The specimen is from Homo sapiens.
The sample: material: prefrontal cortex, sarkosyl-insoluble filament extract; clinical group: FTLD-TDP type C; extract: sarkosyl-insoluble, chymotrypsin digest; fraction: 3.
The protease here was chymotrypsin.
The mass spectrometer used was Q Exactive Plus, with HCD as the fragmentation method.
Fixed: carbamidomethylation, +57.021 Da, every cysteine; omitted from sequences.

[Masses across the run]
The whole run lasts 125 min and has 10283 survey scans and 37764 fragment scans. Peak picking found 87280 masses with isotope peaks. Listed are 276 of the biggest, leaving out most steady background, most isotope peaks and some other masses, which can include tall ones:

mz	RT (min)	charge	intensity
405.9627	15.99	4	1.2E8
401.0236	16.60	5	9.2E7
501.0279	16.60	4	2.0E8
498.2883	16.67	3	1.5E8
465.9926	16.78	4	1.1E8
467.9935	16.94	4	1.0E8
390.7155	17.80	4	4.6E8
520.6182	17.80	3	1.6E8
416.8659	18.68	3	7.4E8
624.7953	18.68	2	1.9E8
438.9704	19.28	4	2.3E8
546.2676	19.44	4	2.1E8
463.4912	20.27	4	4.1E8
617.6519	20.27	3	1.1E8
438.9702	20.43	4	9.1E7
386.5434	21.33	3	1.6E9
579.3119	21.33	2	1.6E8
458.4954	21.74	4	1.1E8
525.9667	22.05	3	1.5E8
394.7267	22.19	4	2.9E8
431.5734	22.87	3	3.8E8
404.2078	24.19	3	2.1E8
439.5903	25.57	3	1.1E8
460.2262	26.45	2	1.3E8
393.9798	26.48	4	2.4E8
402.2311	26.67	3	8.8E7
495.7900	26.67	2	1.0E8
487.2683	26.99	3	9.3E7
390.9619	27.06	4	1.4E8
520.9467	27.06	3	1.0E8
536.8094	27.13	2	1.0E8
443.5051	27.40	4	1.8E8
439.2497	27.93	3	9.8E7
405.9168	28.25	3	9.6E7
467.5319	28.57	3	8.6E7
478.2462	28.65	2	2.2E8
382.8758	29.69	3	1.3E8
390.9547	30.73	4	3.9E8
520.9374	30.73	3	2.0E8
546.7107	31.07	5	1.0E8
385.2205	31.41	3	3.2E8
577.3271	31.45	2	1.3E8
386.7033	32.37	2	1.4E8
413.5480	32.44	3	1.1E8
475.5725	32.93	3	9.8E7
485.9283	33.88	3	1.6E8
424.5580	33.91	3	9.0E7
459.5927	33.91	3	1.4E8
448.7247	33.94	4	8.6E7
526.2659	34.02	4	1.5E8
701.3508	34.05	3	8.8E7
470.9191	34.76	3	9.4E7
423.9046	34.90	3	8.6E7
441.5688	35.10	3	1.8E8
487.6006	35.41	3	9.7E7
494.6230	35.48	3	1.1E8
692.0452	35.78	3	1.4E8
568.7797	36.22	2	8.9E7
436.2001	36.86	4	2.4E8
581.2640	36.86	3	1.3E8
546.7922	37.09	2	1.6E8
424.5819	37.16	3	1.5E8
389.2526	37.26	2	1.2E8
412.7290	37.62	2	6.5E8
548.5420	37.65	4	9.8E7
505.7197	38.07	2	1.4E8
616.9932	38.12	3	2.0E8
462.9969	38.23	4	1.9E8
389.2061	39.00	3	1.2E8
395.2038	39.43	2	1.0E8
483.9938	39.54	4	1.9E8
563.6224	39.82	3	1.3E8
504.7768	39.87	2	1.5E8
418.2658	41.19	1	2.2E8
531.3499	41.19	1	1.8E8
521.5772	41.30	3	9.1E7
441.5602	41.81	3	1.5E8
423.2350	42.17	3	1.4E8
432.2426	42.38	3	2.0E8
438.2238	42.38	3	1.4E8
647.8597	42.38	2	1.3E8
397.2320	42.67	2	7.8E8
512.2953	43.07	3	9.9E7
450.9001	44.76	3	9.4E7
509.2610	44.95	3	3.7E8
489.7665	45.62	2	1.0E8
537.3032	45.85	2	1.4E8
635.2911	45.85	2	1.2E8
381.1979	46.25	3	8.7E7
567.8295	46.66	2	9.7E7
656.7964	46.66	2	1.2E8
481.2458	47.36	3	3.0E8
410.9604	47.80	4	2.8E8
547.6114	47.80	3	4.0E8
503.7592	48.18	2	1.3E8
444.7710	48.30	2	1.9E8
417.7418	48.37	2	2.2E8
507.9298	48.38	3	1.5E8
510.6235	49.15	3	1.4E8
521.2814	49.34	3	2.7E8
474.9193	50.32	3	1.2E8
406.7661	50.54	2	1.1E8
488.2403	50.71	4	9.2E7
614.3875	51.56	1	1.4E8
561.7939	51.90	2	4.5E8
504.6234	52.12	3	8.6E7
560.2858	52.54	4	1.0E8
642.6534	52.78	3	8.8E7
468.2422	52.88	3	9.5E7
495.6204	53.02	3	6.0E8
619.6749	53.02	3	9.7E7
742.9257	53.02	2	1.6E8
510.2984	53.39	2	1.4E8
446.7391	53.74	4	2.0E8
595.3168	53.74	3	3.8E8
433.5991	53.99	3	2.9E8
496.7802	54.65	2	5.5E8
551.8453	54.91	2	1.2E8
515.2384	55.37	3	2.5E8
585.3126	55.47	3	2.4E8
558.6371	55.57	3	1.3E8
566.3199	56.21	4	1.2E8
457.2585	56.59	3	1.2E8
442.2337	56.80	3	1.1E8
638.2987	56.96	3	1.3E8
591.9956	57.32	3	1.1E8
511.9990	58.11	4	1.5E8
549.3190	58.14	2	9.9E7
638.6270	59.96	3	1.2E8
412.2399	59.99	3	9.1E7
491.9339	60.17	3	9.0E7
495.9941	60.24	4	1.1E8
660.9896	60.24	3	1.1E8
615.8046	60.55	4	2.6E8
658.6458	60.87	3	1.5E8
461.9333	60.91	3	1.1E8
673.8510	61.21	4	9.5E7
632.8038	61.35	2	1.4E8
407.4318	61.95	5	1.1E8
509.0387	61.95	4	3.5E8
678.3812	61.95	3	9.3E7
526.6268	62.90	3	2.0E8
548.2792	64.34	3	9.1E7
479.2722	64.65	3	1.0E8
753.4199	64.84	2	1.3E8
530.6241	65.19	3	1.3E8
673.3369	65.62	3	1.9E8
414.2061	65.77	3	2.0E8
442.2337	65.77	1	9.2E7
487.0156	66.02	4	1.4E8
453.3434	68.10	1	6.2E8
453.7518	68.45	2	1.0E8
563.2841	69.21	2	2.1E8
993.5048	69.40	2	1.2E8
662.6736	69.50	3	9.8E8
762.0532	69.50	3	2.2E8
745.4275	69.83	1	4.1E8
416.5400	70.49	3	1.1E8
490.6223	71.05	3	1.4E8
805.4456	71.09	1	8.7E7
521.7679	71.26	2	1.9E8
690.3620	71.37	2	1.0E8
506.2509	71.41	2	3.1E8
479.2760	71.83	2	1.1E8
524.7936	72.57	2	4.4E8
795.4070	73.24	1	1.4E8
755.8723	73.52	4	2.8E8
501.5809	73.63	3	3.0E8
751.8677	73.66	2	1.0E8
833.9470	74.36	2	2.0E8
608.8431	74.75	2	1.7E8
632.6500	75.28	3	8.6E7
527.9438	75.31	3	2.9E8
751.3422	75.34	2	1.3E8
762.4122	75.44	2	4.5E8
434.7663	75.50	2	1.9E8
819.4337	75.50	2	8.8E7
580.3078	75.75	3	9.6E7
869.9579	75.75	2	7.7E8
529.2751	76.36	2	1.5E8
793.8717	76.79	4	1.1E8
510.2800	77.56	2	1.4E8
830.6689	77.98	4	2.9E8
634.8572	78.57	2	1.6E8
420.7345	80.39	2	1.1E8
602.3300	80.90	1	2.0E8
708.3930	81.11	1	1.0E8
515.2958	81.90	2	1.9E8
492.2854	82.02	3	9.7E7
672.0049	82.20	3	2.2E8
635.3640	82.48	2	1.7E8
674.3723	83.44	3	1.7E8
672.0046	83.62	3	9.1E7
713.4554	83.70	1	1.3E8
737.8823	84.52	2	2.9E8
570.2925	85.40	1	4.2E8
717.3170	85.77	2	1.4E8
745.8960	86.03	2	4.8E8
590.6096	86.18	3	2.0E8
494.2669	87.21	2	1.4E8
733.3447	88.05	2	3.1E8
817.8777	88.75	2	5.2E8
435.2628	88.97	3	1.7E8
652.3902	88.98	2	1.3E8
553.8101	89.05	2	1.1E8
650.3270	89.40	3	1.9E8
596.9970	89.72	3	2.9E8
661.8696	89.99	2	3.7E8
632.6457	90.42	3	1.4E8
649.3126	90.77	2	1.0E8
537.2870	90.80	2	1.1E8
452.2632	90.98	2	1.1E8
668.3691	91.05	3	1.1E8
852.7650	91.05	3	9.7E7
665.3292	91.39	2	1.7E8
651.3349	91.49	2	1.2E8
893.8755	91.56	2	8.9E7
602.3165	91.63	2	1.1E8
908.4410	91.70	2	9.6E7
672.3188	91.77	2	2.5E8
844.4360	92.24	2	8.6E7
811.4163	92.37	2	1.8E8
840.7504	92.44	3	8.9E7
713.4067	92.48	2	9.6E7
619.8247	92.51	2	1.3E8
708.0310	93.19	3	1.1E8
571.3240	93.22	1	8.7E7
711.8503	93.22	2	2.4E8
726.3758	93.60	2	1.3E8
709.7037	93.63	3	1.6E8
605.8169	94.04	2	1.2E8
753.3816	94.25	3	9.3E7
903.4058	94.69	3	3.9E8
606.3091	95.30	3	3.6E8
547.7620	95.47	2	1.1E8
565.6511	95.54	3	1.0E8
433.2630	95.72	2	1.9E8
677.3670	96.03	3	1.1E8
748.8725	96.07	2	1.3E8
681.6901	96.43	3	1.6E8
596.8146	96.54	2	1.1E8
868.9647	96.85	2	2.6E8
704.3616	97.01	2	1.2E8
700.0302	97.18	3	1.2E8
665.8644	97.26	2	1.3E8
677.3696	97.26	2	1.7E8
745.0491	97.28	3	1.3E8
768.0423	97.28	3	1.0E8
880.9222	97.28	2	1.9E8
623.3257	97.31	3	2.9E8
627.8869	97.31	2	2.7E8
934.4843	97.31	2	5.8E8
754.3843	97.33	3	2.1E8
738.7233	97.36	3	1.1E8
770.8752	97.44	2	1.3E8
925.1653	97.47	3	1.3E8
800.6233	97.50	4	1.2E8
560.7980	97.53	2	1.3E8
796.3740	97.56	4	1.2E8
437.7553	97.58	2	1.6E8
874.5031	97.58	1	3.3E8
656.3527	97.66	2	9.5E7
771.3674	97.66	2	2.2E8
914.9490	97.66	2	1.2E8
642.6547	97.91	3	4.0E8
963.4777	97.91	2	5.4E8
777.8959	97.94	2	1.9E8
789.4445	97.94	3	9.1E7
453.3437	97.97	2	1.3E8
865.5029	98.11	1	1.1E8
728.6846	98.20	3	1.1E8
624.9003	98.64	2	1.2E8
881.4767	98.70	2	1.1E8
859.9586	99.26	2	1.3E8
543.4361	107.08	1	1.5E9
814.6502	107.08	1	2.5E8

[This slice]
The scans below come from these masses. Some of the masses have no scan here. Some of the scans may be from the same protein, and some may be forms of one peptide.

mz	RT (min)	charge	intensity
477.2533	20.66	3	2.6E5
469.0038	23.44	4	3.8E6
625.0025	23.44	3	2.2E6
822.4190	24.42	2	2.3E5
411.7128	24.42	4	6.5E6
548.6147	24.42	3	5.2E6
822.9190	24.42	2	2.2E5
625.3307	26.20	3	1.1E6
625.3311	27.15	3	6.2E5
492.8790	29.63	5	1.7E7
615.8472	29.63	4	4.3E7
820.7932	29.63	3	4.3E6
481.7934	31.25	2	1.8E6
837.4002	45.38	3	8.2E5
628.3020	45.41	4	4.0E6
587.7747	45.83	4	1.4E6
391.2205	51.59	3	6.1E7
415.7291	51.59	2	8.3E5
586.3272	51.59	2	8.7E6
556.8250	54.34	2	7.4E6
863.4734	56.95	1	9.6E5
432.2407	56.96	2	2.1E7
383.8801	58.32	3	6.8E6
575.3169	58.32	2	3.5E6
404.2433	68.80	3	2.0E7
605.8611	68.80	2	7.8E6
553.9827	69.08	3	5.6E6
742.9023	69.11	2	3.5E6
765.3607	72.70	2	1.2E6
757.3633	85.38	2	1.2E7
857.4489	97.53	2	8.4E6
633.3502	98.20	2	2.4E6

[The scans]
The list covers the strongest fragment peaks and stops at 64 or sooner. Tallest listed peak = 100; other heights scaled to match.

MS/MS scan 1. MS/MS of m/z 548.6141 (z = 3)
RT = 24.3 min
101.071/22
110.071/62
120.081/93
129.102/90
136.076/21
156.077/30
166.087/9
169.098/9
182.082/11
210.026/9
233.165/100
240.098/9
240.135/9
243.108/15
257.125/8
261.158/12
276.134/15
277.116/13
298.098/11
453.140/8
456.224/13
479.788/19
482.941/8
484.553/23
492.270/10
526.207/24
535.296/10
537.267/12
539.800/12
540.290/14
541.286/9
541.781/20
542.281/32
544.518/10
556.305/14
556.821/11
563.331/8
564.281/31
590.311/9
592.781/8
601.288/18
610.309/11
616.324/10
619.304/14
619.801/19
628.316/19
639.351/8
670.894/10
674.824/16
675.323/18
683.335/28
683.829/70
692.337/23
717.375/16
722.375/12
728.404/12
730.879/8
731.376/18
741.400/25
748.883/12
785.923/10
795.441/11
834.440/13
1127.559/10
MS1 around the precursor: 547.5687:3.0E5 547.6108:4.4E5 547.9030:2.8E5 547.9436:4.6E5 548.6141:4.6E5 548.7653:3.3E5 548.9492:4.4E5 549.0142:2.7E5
Annotated peaks:
  166.09 y1
  616.32 y5
  1127.56 y11
  564.28 y11^2
  628.32 y12^2
  692.34 y13^2
  748.88 y14^2
  261.16 b2
  276.13 y2-H2O
  277.12 y2-NH3
  619.30 y12-H2O^2
  619.80 y12-NH3^2
  683.34 y13-H2O^2
  683.83 y13-NH3^2
  730.88 b14-H2O^2
  731.38 b14-NH3^2
  233.17 a2
  243.11 QGG internal
  257.13 QQ internal
  101.07 immonium Q
  110.07 immonium H
  120.08 immonium F
Proposed sequence: FIQQGGGPDKKGHQF, 0.90

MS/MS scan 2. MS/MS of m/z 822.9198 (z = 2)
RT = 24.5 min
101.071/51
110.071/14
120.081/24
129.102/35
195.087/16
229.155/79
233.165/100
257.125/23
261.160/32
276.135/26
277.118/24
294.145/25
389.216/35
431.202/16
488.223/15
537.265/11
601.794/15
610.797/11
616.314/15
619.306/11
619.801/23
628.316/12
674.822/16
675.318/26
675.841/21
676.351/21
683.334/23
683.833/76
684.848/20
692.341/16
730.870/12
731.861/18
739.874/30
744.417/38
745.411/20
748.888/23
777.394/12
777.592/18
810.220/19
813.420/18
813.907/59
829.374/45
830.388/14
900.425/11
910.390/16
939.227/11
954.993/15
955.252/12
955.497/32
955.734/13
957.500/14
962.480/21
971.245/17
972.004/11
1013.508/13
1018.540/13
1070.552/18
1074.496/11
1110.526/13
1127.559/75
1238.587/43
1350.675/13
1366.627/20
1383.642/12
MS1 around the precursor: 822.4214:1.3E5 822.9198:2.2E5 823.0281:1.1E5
Annotated peaks:
  294.15 y2
  431.20 y3
  488.22 y4
  616.31 y5
  744.42 y6
  1013.51 y9
  1070.55 y10
  1127.56 y11
  628.32 y12^2
  692.34 y13^2
  748.89 y14^2
  261.16 b2
  389.22 b3
  900.43 b9
  1350.68 b13
  675.84 b13^2
  739.87 b14^2
  276.14 y2-H2O
  277.12 y2-NH3
  1110.53 y11-NH3
  1238.59 y12-NH3
  619.31 y12-H2O^2
  619.80 y12-NH3^2
  1366.63 y13-NH3
  683.33 y13-H2O^2
  683.83 y13-NH3^2
  730.87 b14-H2O^2
  233.17 a2
  813.42 precursor-H2O^2
  813.91 precursor-NH3^2
  195.09 GH internal
  257.13 QQ internal
  101.07 immonium Q
  110.07 immonium H
  120.08 immonium F
Proposed sequence: FIQQGGGPDKKGHQF with an M+1 precursor, 0.99

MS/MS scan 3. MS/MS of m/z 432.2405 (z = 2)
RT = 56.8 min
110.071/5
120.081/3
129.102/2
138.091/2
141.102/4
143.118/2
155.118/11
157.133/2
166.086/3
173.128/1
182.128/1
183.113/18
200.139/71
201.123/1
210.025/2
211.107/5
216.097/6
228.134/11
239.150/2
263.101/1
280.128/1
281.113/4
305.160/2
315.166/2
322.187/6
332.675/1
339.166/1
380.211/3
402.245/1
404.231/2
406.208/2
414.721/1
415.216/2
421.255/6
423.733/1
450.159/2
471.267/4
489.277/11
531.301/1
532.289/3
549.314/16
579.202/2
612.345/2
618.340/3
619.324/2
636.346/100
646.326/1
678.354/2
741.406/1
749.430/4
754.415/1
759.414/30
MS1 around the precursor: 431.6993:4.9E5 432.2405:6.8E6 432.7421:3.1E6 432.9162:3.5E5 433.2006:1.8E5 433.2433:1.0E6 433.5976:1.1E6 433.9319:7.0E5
Annotated peaks:
  166.09 y1
  322.19 y2
  421.26 y3
  549.31 y4
  636.35 y5
  749.43 y6
  228.13 b2
  315.17 b3
  305.16 y2-NH3
  404.23 y3-NH3
  531.30 y4-H2O
  532.29 y4-NH3
  618.34 y5-H2O
  619.32 y5-NH3
  211.11 b2-NH3
  200.14 a2
  173.13 LS-CO internal
  183.11 LS-H2O internal
  201.12 LS internal
  216.10 SQ internal
  471.27 SQVR internal
  120.08 immonium F
Proposed sequence: NLSQVRF, 0.99

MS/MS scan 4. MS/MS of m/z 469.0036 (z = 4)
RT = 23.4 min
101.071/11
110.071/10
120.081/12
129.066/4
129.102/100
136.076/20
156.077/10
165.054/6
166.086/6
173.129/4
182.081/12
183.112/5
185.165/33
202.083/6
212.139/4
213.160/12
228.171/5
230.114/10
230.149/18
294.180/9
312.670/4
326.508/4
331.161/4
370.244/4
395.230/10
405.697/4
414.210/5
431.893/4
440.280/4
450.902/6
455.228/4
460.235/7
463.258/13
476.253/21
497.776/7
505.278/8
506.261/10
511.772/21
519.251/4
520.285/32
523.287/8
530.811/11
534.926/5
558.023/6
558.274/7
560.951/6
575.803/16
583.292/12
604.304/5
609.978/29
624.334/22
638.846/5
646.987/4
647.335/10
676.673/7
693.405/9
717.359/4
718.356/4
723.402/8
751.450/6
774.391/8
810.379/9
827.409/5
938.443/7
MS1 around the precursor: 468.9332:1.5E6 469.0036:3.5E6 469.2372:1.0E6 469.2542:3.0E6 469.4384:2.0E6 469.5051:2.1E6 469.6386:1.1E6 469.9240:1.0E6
Annotated peaks:
  166.09 y1
  294.18 y2
  395.23 y3
  523.29 y4
  624.33 y5
  312.67 y5^2
  723.40 y6
  213.16 b2
  693.41 b6
  476.25 b9^2
  511.77 b10^2
  575.80 b11^2
  505.28 y4-H2O
  506.26 y4-NH3
  185.17 a2
  331.16 TQT internal
  101.07 immonium Q
  110.07 immonium H
  120.08 immonium F
Proposed sequence: IVKSQHSGNAQVTQTKF, 0.99

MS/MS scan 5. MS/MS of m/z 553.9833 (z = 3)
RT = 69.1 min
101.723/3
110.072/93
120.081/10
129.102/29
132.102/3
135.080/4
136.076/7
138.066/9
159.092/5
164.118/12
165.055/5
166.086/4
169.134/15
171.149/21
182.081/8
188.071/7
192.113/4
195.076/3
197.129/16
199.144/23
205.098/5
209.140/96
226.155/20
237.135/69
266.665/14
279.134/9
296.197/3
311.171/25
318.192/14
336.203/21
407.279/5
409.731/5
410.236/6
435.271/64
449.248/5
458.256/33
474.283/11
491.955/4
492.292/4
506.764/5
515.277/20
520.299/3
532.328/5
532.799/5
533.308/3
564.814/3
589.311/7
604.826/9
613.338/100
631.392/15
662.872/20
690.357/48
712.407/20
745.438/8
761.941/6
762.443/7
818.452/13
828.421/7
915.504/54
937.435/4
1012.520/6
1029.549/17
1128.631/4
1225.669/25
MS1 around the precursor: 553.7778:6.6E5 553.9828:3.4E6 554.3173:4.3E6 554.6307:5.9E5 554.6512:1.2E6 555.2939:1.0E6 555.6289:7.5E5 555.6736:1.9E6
Annotated peaks:
  205.10 y1
  474.28 y3
  589.31 y4
  690.36 y5
  818.45 y6
  409.73 y6^2
  915.50 y7
  458.26 y7^2
  1029.55 y8
  515.28 y8^2
  564.81 y9^2
  1225.67 y10
  613.34 y10^2
  662.87 y11^2
  712.41 y12^2
  761.94 y13^2
  237.14 b2
  336.20 b3
  435.27 b4
  532.33 b5
  266.67 b5^2
  631.39 b6
  745.44 b7
  449.25 y7-H2O^2
  1012.52 y8-NH3
  506.76 y8-NH3^2
  604.83 y10-NH3^2
  318.19 b3-H2O
  209.14 a2
  407.28 a4
  169.13 VP-CO internal
  171.15 VV-CO internal
  197.13 VP internal
  199.14 VV internal
  226.16 PK internal
  296.20 VVP internal
  311.17 PVN internal
  110.07 immonium H
  159.09 immonium W
  762.44 y13^2 isotope
Proposed sequence: HVVVPVNPKTDRLW, 0.99

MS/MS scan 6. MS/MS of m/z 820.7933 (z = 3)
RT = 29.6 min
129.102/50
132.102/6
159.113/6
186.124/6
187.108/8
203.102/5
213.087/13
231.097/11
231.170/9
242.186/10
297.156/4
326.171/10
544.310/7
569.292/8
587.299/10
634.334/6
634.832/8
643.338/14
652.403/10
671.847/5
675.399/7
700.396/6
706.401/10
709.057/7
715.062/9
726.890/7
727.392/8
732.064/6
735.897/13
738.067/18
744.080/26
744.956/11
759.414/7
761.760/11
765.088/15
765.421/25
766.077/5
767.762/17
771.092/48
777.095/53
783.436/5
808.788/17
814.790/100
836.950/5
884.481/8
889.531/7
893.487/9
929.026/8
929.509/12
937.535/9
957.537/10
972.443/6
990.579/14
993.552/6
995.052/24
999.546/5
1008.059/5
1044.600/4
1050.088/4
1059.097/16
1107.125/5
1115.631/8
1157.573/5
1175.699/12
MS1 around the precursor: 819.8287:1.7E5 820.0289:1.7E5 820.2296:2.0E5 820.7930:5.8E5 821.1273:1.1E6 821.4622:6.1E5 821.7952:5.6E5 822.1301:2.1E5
Annotated peaks:
  132.10 y1
  231.17 y2
  675.40 y7
  889.53 y9
  990.58 y10
  1175.70 y12
  652.40 y13^2
  744.96 y15^2
  937.54 y18^2
  995.05 y19^2
  1059.10 y20^2
  706.40 y20^3
  1115.63 y21^2
  231.10 b2
  587.30 b5
  1157.57 b10
  643.34 b11^2
  671.85 b12^2
  735.90 b13^2
  836.95 b15^2
  893.49 b16^2
  957.54 b17^2
  1008.06 b18^2
  929.03 y18-NH3^2
  1050.09 y20-H2O^2
  1107.13 y21-NH3^2
  213.09 b2-H2O
  326.17 b3-H2O
  569.29 b5-H2O
  634.33 b11-H2O^2
  634.83 b11-NH3^2
  726.89 b13-H2O^2
  727.39 b13-NH3^2
  884.48 b16-H2O^2
  999.55 b18-NH3^2
  203.10 a2
  814.79 precursor-H2O^3
  159.11 SV-CO internal
  186.12 GK internal
  187.11 SV internal
  242.19 LK internal
Proposed sequence: ETLKDQQEGKKGKTTIKTGASVL, 0.99

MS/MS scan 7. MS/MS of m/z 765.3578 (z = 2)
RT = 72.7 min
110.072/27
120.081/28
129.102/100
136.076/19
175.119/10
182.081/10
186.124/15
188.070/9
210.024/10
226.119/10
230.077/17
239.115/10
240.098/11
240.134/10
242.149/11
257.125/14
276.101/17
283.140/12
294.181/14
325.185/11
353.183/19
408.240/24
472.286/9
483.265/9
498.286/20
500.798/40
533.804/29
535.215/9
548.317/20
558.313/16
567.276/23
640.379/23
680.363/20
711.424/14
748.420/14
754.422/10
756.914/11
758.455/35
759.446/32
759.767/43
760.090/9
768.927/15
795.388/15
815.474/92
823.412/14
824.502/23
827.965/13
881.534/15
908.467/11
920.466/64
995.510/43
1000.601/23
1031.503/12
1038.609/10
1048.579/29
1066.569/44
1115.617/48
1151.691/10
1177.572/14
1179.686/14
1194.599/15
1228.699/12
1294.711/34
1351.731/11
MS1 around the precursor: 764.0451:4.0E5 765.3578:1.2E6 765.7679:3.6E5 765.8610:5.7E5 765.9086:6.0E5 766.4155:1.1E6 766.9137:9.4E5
Annotated peaks:
  294.18 y2
  567.28 y5
  680.36 y6
  795.39 y7
  908.47 y8
  995.51 y9
  1194.60 y11
  535.22 b5
  1177.57 y11-NH3
  120.08 immonium F
Proposed sequence: STM[+15.9949]QASLDLGTDKF, 0.90

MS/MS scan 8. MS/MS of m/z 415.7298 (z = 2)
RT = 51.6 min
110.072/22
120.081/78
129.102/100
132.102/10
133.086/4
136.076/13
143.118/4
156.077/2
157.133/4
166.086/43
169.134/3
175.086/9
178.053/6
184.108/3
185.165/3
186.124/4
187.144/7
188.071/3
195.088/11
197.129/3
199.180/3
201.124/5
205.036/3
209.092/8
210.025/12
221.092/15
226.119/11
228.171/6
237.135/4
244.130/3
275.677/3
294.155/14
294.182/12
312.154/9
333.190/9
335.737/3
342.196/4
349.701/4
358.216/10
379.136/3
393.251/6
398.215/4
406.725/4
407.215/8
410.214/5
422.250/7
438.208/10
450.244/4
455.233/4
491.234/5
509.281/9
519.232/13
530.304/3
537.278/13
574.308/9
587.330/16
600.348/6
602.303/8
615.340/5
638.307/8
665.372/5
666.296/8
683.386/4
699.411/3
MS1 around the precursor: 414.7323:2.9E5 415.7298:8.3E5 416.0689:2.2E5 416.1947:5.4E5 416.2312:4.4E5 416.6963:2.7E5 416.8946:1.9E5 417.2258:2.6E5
Annotated peaks:
  166.09 y1
  294.18 y2
  393.25 y3
  530.30 y4
  587.33 y5
  358.22 y6^2
  244.13 b2
  438.21 b4
  537.28 b5
  665.37 b6
  333.19 b6^2
  349.70 y6-NH3^2
  226.12 b2-H2O
  410.21 a4
  509.28 a5
  406.73 precursor-H2O^2
  407.22 precursor-NH3^2
  294.16 GHV internal
  422.25 KGHV internal
  110.07 immonium H
  120.08 immonium F
Proposed sequence: DKGHVKF, 0.99

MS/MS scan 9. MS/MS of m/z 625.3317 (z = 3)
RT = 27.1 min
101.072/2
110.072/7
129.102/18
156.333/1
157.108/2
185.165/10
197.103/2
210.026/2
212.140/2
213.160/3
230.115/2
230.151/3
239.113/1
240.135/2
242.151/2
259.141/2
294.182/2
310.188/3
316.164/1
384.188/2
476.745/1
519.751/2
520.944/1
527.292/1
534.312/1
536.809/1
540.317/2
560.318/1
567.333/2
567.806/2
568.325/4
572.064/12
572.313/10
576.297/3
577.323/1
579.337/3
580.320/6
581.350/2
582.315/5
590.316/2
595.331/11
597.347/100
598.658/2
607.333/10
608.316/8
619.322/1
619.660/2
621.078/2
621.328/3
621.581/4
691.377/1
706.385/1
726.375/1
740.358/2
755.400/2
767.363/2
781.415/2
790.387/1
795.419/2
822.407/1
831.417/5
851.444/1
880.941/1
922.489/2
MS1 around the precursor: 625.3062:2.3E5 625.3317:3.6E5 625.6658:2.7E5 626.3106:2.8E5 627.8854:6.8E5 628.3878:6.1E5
Annotated peaks:
  294.18 y2
  922.49 y8
  767.36 y14^2
  831.42 y15^2
  880.94 y16^2
  213.16 b2
  476.75 b9^2
  576.30 b11^2
  706.39 y6-NH3
  822.41 y15-H2O^2
  185.17 a2
  619.32 precursor-H2O^3
  619.66 precursor-NH3^3
  101.07 immonium Q
  110.07 immonium H
Proposed sequence: IVKSQHSGN[+0.9840]AQVTQTKF, 0.45; IVKSQ[+0.9840]HSGNAQVTQTKF, 0.30

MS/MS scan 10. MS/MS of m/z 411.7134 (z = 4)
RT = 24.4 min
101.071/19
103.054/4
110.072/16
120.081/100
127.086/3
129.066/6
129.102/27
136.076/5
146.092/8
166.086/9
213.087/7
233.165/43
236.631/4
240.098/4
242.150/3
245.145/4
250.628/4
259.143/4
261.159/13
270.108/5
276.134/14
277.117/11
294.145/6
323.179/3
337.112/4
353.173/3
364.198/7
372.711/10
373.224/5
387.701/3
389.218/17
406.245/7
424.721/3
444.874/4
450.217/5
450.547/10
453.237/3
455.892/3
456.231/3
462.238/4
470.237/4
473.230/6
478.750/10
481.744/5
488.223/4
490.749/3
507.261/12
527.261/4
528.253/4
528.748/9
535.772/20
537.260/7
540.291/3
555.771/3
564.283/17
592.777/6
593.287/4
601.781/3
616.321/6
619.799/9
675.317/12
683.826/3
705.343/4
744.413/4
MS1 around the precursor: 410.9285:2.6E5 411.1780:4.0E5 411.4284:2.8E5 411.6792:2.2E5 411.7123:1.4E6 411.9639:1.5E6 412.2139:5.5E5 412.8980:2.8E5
The same neutral mass as scan 1, at another charge and at about the same time. The peaks in common include scan 1's b2, y1, y5 and y11^2.
Annotated peaks:
  166.09 y1
  294.15 y2
  488.22 y4
  616.32 y5
  744.41 y6
  372.71 y6^2
  478.75 y8^2
  507.26 y9^2
  535.77 y10^2
  564.28 y11^2
  261.16 b2
  389.22 b3
  276.13 y2-H2O
  277.12 y2-NH3
  364.20 y6-NH3^2
  470.24 y8-NH3^2
  527.26 y10-NH3^2
  555.77 y11-NH3^2
  619.80 y12-NH3^2
  683.83 y13-NH3^2
  233.17 a2
  213.09 PD internal
  242.15 IQ internal
  270.11 GPD internal
  101.07 immonium Q
  110.07 immonium H
  120.08 immonium F
Proposed sequence: FIQQGGGPDKKGHQF, 0.99

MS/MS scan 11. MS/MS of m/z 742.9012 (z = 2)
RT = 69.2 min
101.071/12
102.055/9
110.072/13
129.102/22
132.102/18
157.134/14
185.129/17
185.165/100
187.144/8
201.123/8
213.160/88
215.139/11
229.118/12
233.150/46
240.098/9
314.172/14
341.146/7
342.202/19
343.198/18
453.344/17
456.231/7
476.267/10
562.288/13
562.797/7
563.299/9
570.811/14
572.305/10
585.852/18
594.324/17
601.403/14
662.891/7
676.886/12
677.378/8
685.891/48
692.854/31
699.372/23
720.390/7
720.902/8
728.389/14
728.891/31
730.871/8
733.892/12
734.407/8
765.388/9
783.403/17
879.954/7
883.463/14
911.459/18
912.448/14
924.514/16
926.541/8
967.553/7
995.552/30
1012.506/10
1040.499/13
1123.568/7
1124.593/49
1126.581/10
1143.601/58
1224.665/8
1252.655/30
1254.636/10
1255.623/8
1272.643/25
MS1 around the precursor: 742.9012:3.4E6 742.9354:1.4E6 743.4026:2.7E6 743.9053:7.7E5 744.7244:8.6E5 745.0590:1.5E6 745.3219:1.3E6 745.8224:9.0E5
Annotated peaks:
  132.10 y1
  233.15 y2
  1143.60 y10
  572.31 y10^2
  1272.64 y11
  213.16 b2
  342.20 b3
  924.51 b8
  995.55 b9
  1124.59 b10
  562.80 b10^2
  1252.66 b11
  215.14 y2-H2O
  343.20 y3-H2O
  1126.58 y10-NH3
  563.30 y10-H2O^2
  1254.64 y11-H2O
  1255.62 y11-NH3
  185.17 a2
  967.55 a9
  1224.67 a11
  733.89 precursor-H2O^2
  157.13 LA-CO internal
  185.13 LA internal
  201.12 VE-CO internal
  229.12 VE internal
  314.17 ELA internal
  101.07 immonium Q
  102.06 immonium E
Proposed sequence: IVEPSRELAEQTL, 0.99

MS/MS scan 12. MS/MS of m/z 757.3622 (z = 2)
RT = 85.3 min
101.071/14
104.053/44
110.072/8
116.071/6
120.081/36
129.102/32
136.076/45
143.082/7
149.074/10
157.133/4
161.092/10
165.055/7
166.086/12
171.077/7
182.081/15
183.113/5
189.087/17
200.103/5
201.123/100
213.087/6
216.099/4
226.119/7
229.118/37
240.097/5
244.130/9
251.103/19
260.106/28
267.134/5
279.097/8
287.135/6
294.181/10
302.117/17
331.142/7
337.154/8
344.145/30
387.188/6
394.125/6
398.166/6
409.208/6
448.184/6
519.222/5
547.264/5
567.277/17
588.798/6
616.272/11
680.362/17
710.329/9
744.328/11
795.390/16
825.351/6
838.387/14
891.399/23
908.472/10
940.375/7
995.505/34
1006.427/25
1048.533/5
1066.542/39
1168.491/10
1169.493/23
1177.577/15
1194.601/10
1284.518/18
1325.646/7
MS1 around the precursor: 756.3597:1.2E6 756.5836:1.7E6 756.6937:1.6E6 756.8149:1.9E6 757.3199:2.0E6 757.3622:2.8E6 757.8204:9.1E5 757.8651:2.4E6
Against scan 7, the neutral mass is about 15.99 Da lighter. Shared peaks include that scan's y2, y5, y6, y7, y8, y9 and y11. Shifted by that mass: that scan's b5 to 519.22.
Annotated peaks:
  166.09 y1
  294.18 y2
  409.21 y3
  567.28 y5
  680.36 y6
  795.39 y7
  908.47 y8
  995.51 y9
  1066.54 y10
  1194.60 y11
  1325.65 y12
  189.09 b2
  448.18 b4
  519.22 b5
  1048.53 y10-H2O
  1177.58 y11-NH3
  588.80 y11-H2O^2
  171.08 b2-H2O
  302.12 b3-H2O
  161.09 a2
  287.14 QAS internal
  331.14 MQA internal
  387.19 ASLD internal
  101.07 immonium Q
  104.05 immonium M
  120.08 immonium F
Proposed sequence: STMQASLDLGTDKF, 0.99

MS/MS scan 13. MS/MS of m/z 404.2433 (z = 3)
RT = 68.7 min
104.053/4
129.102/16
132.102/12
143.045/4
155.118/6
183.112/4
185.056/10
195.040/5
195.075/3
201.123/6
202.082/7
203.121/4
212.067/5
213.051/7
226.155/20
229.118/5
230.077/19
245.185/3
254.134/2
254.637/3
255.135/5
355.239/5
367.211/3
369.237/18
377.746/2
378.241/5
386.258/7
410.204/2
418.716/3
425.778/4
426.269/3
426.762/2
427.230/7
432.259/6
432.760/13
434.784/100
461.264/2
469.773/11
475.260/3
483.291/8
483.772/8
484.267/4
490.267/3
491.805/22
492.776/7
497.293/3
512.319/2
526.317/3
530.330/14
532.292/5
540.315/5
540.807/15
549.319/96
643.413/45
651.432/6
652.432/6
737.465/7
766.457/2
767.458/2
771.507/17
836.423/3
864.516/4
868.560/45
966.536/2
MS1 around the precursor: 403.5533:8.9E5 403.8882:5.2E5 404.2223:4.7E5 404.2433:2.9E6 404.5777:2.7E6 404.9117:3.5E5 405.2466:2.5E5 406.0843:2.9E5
Annotated peaks:
  132.10 y1
  245.19 y2
  530.33 y4
  643.41 y5
  771.51 y6
  386.26 y6^2
  868.56 y7
  434.78 y7^2
  491.81 y8^2
  549.32 y9^2
  229.12 b2
  966.54 b8
  483.77 b8^2
  540.32 b9^2
  512.32 y4-H2O
  377.75 y6-NH3^2
  425.78 y7-H2O^2
  426.27 y7-NH3^2
  483.29 y8-NH3^2
  540.81 y9-NH3^2
  475.26 b8-NH3^2
  201.12 a2
  202.08 DN-CO internal
  226.16 PK internal
  230.08 DN internal
  737.47 PKLREL internal
Proposed sequence: IDNPKLRELL, 0.99

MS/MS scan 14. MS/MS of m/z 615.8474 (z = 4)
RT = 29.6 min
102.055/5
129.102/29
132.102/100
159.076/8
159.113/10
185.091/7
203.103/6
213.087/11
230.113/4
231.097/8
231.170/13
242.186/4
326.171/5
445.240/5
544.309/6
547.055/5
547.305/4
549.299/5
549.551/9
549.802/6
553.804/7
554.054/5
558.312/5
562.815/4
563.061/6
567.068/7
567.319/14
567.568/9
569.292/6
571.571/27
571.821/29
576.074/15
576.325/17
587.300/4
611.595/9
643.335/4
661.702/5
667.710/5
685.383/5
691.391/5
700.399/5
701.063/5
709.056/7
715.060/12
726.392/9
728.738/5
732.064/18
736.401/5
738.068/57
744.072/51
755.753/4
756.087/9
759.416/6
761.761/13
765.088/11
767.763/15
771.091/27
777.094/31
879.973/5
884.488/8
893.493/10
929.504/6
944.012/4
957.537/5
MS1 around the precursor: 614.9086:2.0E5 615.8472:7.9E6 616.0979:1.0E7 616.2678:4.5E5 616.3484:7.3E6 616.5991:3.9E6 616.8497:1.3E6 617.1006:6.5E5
Same neutral mass as scan 6, in a different charge state and at about the same time. Recurring here: that scan's b2, b5, b11^2, b16^2, b17^2, y1 and y2.
Annotated peaks:
  132.10 y1
  231.17 y2
  547.31 y6
  231.10 b2
  587.30 b5
  643.34 b11^2
  893.49 b16^2
  957.54 b17^2
  691.39 b19^3
  715.06 b20^3
  744.07 b21^3
  777.09 b22^3
  213.09 b2-H2O
  326.17 b3-H2O
  569.29 b5-H2O
  884.49 b16-H2O^2
  102.06 a1
  203.10 a2
  611.60 precursor-NH3^4
  230.11 TGA internal
Proposed sequence: ETLKDQQEGKKGKTTIKTGASVL, 0.90

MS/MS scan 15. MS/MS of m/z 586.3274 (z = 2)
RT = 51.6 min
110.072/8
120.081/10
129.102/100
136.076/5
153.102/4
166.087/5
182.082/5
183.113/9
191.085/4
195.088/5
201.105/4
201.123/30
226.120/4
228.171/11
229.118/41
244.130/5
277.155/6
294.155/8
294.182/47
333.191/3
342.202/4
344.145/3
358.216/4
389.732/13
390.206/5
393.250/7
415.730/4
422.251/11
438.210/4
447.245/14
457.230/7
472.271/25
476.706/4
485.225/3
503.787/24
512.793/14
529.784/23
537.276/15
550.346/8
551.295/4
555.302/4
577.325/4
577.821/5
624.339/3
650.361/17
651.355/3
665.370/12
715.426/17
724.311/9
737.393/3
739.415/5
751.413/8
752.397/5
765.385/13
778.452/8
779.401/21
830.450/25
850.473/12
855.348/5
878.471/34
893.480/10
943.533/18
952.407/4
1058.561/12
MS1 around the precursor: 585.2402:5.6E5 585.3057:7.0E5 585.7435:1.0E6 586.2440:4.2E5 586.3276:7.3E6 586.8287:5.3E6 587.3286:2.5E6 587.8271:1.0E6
Compared with scan 8, the neutral mass is about 341.20 Da heavier. The two peak together, so the shorter may have broken off the longer in the ion source. Recurring here: scan 8's y1, y2, y3 and y6^2. Shifted by that mass, divided by the ion's charge: that scan's b4 to 779.40 (b7 here), b5 to 878.47 (b8 here), b6^2 to 503.79 (b9^2 here).
Annotated peaks:
  166.09 y1
  294.18 y2
  393.25 y3
  715.43 y6
  358.22 y6^2
  830.45 y7
  415.73 y7^2
  943.53 y8
  472.27 y8^2
  1058.56 y9
  529.78 y9^2
  229.12 b2
  342.20 b3
  457.23 b4
  779.40 b7
  390.21 b7^2
  878.47 b8
  503.79 b9^2
  277.16 y2-NH3
  624.34 b6-H2O
  201.12 a2
  751.41 a7
  850.47 a8
  577.33 precursor-H2O^2
  195.09 GH internal
  228.17 VK internal
  244.13 DK internal
  294.16 GHV internal
  344.15 DID internal
  422.25 KGHV internal
  438.21 DKGH internal
  110.07 immonium H
  120.08 immonium F
  577.82 precursor-H2O^2 isotope
Proposed sequence: LDIDKGHVKF, 0.99

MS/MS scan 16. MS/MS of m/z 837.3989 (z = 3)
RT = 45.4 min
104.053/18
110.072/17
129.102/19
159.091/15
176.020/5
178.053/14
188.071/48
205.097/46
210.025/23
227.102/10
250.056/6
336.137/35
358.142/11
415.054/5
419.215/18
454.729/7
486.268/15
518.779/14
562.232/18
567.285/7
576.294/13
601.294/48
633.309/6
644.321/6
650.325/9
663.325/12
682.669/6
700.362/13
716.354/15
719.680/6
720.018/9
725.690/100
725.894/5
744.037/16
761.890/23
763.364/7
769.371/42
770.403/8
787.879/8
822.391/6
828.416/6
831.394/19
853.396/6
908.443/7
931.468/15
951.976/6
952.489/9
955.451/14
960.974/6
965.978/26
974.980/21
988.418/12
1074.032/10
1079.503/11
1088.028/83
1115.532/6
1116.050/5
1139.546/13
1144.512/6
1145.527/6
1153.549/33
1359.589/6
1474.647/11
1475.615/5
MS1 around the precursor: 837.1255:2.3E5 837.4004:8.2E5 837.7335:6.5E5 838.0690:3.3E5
Annotated peaks:
  205.10 y1
  336.14 y2
  562.23 y4
  988.42 y9
  1144.51 y10
  1474.65 y13
  955.45 y17^2
  486.27 b4
  601.29 b5
  700.36 b6
  419.22 b7^2
  454.73 b8^2
  518.78 b9^2
  576.29 b10^2
  633.31 b11^2
  761.89 b13^2
  931.47 b17^2
  974.98 b18^2
  1088.03 b20^2
  1153.55 b21^2
  567.29 b10-H2O^2
  965.98 b18-H2O^2
  831.39 precursor-H2O^3
  227.10 PE internal
  358.14 PEM internal
  104.05 immonium M
  110.07 immonium H
  159.09 immonium W
Proposed sequence: IRTDDVHAKDNTRPGANSPEMW, 0.99

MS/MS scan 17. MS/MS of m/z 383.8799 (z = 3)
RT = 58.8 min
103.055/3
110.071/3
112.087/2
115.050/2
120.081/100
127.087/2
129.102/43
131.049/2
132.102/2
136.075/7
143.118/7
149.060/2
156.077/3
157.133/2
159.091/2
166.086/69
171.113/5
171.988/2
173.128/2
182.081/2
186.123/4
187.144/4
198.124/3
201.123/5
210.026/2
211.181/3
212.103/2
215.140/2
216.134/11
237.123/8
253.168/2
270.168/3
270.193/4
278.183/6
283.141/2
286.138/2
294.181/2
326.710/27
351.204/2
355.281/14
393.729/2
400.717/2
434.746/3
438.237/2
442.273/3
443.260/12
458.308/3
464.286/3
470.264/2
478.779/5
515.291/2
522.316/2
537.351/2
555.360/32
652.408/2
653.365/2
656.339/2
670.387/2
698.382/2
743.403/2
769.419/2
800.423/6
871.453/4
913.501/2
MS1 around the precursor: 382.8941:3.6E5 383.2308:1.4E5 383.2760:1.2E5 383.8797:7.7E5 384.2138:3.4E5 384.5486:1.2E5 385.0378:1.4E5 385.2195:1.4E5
Annotated peaks:
  166.09 y1
  237.12 y2
  216.13 b2
  515.29 b5
  743.40 b7
  800.42 b8
  400.72 b8^2
  913.50 b9
  198.12 b2-H2O
  143.12 LG-CO internal
  171.11 LG internal
  186.12 GK internal
  286.14 DLG internal
  120.08 immonium F
Proposed sequence: SKNGKDLGLAF, 0.99

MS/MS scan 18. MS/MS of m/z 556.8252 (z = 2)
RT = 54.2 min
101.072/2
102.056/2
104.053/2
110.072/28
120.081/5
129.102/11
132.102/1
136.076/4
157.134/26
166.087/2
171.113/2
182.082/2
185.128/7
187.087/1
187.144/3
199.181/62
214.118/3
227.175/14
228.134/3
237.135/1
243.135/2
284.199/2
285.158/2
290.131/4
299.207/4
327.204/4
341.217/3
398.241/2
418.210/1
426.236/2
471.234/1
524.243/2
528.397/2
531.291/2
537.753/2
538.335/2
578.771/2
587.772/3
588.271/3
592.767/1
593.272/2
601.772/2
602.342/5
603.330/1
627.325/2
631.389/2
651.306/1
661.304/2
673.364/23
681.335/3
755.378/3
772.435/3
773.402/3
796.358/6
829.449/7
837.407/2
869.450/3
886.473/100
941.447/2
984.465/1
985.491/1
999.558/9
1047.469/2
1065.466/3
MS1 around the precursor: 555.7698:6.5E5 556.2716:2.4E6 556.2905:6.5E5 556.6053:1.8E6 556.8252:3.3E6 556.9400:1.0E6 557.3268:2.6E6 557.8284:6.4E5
Annotated peaks:
  132.10 y1
  531.29 y4
  673.36 y6
  772.44 y7
  829.45 y8
  886.47 y9
  999.56 y10
  227.18 b2
  284.20 b3
  341.22 b4
  243.14 y2-NH3
  869.45 y9-NH3
  199.18 a2
  171.11 IG internal
  214.12 GGV internal
  228.13 IGG internal
  285.16 GGVA internal
  327.20 IGGV internal
  471.23 ARDQ internal
  101.07 immonium Q
Proposed sequence: IIGGVAARDQL, 0.99

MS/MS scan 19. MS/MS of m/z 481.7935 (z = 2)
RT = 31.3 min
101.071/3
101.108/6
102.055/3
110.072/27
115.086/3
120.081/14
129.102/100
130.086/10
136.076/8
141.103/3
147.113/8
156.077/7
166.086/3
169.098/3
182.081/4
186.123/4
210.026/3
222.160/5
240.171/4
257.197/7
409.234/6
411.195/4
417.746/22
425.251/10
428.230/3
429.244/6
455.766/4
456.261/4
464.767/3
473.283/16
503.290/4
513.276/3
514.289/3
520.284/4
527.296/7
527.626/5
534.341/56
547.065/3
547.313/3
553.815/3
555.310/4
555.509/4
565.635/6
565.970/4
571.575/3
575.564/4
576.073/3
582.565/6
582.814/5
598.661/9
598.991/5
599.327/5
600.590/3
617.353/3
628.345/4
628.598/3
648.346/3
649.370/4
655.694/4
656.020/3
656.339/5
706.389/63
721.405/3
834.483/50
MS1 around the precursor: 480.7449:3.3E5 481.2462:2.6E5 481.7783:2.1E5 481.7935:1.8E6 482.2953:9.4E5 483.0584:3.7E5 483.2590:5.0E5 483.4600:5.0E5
Annotated peaks:
  534.34 y4
  649.37 y5
  706.39 y6
  834.48 y7
  417.75 y7^2
  257.20 b2
  429.24 b4
  409.23 y7-NH3^2
  240.17 b2-NH3
  101.11 a1
  473.28 precursor-NH3^2
  186.12 KG internal
  120.08 immonium F
Proposed sequence: KKGDVRFL, 0.99

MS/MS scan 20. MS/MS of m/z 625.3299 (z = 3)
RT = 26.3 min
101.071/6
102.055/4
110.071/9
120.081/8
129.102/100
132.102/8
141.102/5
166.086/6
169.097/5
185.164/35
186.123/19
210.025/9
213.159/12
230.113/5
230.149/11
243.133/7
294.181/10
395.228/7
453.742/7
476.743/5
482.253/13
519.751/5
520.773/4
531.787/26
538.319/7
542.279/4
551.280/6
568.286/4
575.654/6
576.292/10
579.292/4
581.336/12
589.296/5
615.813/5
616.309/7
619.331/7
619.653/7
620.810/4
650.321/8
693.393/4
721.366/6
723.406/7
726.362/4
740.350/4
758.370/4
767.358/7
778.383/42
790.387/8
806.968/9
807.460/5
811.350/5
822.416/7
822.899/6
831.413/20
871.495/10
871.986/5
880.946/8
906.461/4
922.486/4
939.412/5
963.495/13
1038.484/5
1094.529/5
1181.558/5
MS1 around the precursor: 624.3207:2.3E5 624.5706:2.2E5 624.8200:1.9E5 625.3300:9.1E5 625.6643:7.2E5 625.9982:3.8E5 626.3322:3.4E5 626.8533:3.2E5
Against scan 4, the neutral mass is about 0.98 Da heavier. Shared peaks include that scan's b2, b6, y1, y2, y3 and y6. Shifted by that mass, divided by the ion's charge: that scan's b9^2 to 476.74, b11^2 to 576.29.
Annotated peaks:
  166.09 y1
  294.18 y2
  395.23 y3
  723.41 y6
  922.49 y8
  1094.53 y10
  1181.56 y11
  767.36 y14^2
  831.41 y15^2
  880.95 y16^2
  213.16 b2
  693.39 b6
  476.74 b9^2
  576.29 b11^2
  758.37 y14-H2O^2
  822.42 y15-H2O^2
  822.90 y15-NH3^2
  185.16 a2
  619.33 precursor-H2O^3
  619.65 precursor-NH3^3
  101.07 immonium Q
  110.07 immonium H
  120.08 immonium F
Proposed sequence: IVKSQHSGN[+0.9840]AQVTQTKF, 0.95

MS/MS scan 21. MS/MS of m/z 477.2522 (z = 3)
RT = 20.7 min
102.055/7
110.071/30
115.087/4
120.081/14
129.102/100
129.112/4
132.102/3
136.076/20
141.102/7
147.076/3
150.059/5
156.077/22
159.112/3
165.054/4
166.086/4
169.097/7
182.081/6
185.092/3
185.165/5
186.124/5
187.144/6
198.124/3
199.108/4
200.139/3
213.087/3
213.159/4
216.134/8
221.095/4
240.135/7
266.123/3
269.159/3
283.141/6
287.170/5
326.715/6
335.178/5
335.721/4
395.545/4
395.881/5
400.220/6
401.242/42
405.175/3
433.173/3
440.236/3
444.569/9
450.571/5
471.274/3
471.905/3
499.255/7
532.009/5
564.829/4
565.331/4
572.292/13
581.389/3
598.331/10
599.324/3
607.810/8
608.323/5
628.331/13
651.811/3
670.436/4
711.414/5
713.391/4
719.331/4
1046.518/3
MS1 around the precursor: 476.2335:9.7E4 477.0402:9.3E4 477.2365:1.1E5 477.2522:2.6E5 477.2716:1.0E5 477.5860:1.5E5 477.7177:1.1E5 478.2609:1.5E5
Annotated peaks:
  156.08 y1
  598.33 y5
  711.41 y6
  1046.52 y9
  572.29 y10^2
  607.81 y11^2
  216.13 b2
  287.17 b3
  499.26 b5
  719.33 b7
  266.12 y2-H2O
  198.12 b2-H2O
  199.11 b2-NH3
  269.16 b3-H2O
  433.17 PDGY internal
  110.07 immonium H
  136.08 immonium Y
Proposed sequence: SKAPDGYIVKSQH, 0.99

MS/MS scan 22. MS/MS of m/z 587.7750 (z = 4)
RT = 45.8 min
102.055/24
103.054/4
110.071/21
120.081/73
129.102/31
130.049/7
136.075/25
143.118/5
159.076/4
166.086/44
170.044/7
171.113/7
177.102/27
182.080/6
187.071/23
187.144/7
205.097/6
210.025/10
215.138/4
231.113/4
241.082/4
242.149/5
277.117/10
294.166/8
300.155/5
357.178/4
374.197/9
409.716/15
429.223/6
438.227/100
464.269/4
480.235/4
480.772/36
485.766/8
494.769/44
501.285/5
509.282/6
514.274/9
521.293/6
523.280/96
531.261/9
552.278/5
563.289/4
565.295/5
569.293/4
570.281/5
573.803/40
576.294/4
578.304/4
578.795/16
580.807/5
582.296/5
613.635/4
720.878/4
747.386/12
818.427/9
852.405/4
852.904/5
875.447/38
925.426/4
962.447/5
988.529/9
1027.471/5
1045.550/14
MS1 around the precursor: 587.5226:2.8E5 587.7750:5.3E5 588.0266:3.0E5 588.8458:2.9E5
Annotated peaks:
  166.09 y1
  205.10 b2
  852.41 b16^2
  962.45 b18^2
  277.12 y2-H2O
  925.43 b17-NH3^2
  177.10 a2
  102.06 immonium E
  110.07 immonium H
  120.08 immonium F
  136.08 immonium Y
  852.90 b16^2 isotope
Proposed sequence: GFGGTGKKSHNKQFDNYGEEF with an M+1 precursor, 0.60

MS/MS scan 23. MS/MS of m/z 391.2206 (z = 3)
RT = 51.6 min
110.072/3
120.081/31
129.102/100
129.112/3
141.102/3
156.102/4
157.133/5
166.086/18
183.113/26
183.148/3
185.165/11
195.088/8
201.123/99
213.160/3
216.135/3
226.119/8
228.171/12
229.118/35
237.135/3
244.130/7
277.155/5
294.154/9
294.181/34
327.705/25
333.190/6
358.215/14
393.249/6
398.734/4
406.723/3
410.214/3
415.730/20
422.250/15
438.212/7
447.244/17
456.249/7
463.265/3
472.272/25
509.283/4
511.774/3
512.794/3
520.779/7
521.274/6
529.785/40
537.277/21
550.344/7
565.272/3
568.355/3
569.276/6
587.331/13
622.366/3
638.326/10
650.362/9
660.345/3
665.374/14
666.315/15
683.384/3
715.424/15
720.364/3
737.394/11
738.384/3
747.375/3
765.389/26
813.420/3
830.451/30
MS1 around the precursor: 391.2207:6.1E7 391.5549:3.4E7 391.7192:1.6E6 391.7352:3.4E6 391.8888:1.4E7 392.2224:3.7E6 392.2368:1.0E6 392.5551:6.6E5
Same neutral mass as scan 15, at another charge and at about the same time. Recurring here: scan 15's y2, y3, y6, y6^2, y7, y7^2, y8^2 and y9^2.
Annotated peaks:
  166.09 y1
  294.18 y2
  393.25 y3
  587.33 y5
  715.42 y6
  358.22 y6^2
  830.45 y7
  415.73 y7^2
  472.27 y8^2
  529.79 y9^2
  229.12 b2
  277.16 y2-NH3
  813.42 y7-NH3
  406.72 y7-H2O^2
  463.27 y8-H2O^2
  520.78 y9-H2O^2
  521.27 y9-NH3^2
  201.12 a2
  195.09 GH internal
  216.14 DK-CO internal
  228.17 VK internal
  237.14 HV internal
  244.13 DK internal
  294.15 GHV internal
  422.25 KGHV internal
  438.21 DKGH internal
  110.07 immonium H
  120.08 immonium F
Proposed sequence: LDIDKGHVKF, 0.99

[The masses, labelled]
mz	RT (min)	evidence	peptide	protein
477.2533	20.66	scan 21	SKAPDGYIVKSQH	DDX1
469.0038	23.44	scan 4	IVKSQHSGNAQVTQTKF	DDX1
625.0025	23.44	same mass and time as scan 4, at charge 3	IVKSQHSGNAQVTQTKF	DDX1
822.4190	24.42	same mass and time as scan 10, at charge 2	FIQQGGGPDKKGHQF	DDX1
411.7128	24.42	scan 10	FIQQGGGPDKKGHQF	DDX1
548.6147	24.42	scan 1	FIQQGGGPDKKGHQF	DDX1
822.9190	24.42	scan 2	FIQQGGGPDKKGHQF with an M+1 precursor	DDX1
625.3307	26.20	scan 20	IVKSQHSGN[+0.9840]AQVTQTKF	DDX1
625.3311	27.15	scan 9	IVKSQHSGN[+0.9840]AQVTQTKF (only a guess)	DDX1, if the peptide is right
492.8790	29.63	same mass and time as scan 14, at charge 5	ETLKDQQEGKKGKTTIKTGASVL	DDX1
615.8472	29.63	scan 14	ETLKDQQEGKKGKTTIKTGASVL	DDX1
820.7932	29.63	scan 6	ETLKDQQEGKKGKTTIKTGASVL	DDX1
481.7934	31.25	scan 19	KKGDVRFL	DDX1
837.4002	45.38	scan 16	IRTDDVHAKDNTRPGANSPEMW	DDX1
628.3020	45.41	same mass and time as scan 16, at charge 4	IRTDDVHAKDNTRPGANSPEMW	DDX1
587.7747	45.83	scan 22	GFGGTGKKSHNKQFDNYGEEF with an M+1 precursor (uncertain)	DDX1, if the peptide is right
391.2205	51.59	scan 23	LDIDKGHVKF	DDX1
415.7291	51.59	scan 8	DKGHVKF	DDX1
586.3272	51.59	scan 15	LDIDKGHVKF	DDX1
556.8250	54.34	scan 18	IIGGVAARDQL	DDX1
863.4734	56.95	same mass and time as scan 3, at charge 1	NLSQVRF	DDX1
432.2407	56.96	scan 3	NLSQVRF	DDX1
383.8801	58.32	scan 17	SKNGKDLGLAF	DDX1
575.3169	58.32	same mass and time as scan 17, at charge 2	SKNGKDLGLAF	DDX1
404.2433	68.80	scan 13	IDNPKLRELL	DDX1
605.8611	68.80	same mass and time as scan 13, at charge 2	IDNPKLRELL	DDX1
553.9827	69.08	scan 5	HVVVPVNPKTDRLW	DDX1
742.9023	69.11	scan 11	IVEPSRELAEQTL	DDX1
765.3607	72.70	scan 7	STM[+15.9949]QASLDLGTDKF	DDX1
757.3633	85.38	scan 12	STMQASLDLGTDKF	DDX1
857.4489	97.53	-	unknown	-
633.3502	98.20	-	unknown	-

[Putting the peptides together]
- Scans 1, 2, 3, 4, 5, 6, 7, 8, 10, 11, 12, 13, 14, 15, 16, 17, 18, 19, 20, 21 and 23: 15 peptides of ATP-dependent RNA helicase DDX1 (DDX1, Q92499). These scans cover residues 66-88, 150-163, 196-216, 259-282, 291-303, 313-333, 360-366, 443-456, 464-485, 526-540 and 562-569 of its 740 residues. Scans 9 and 22 may belong here too.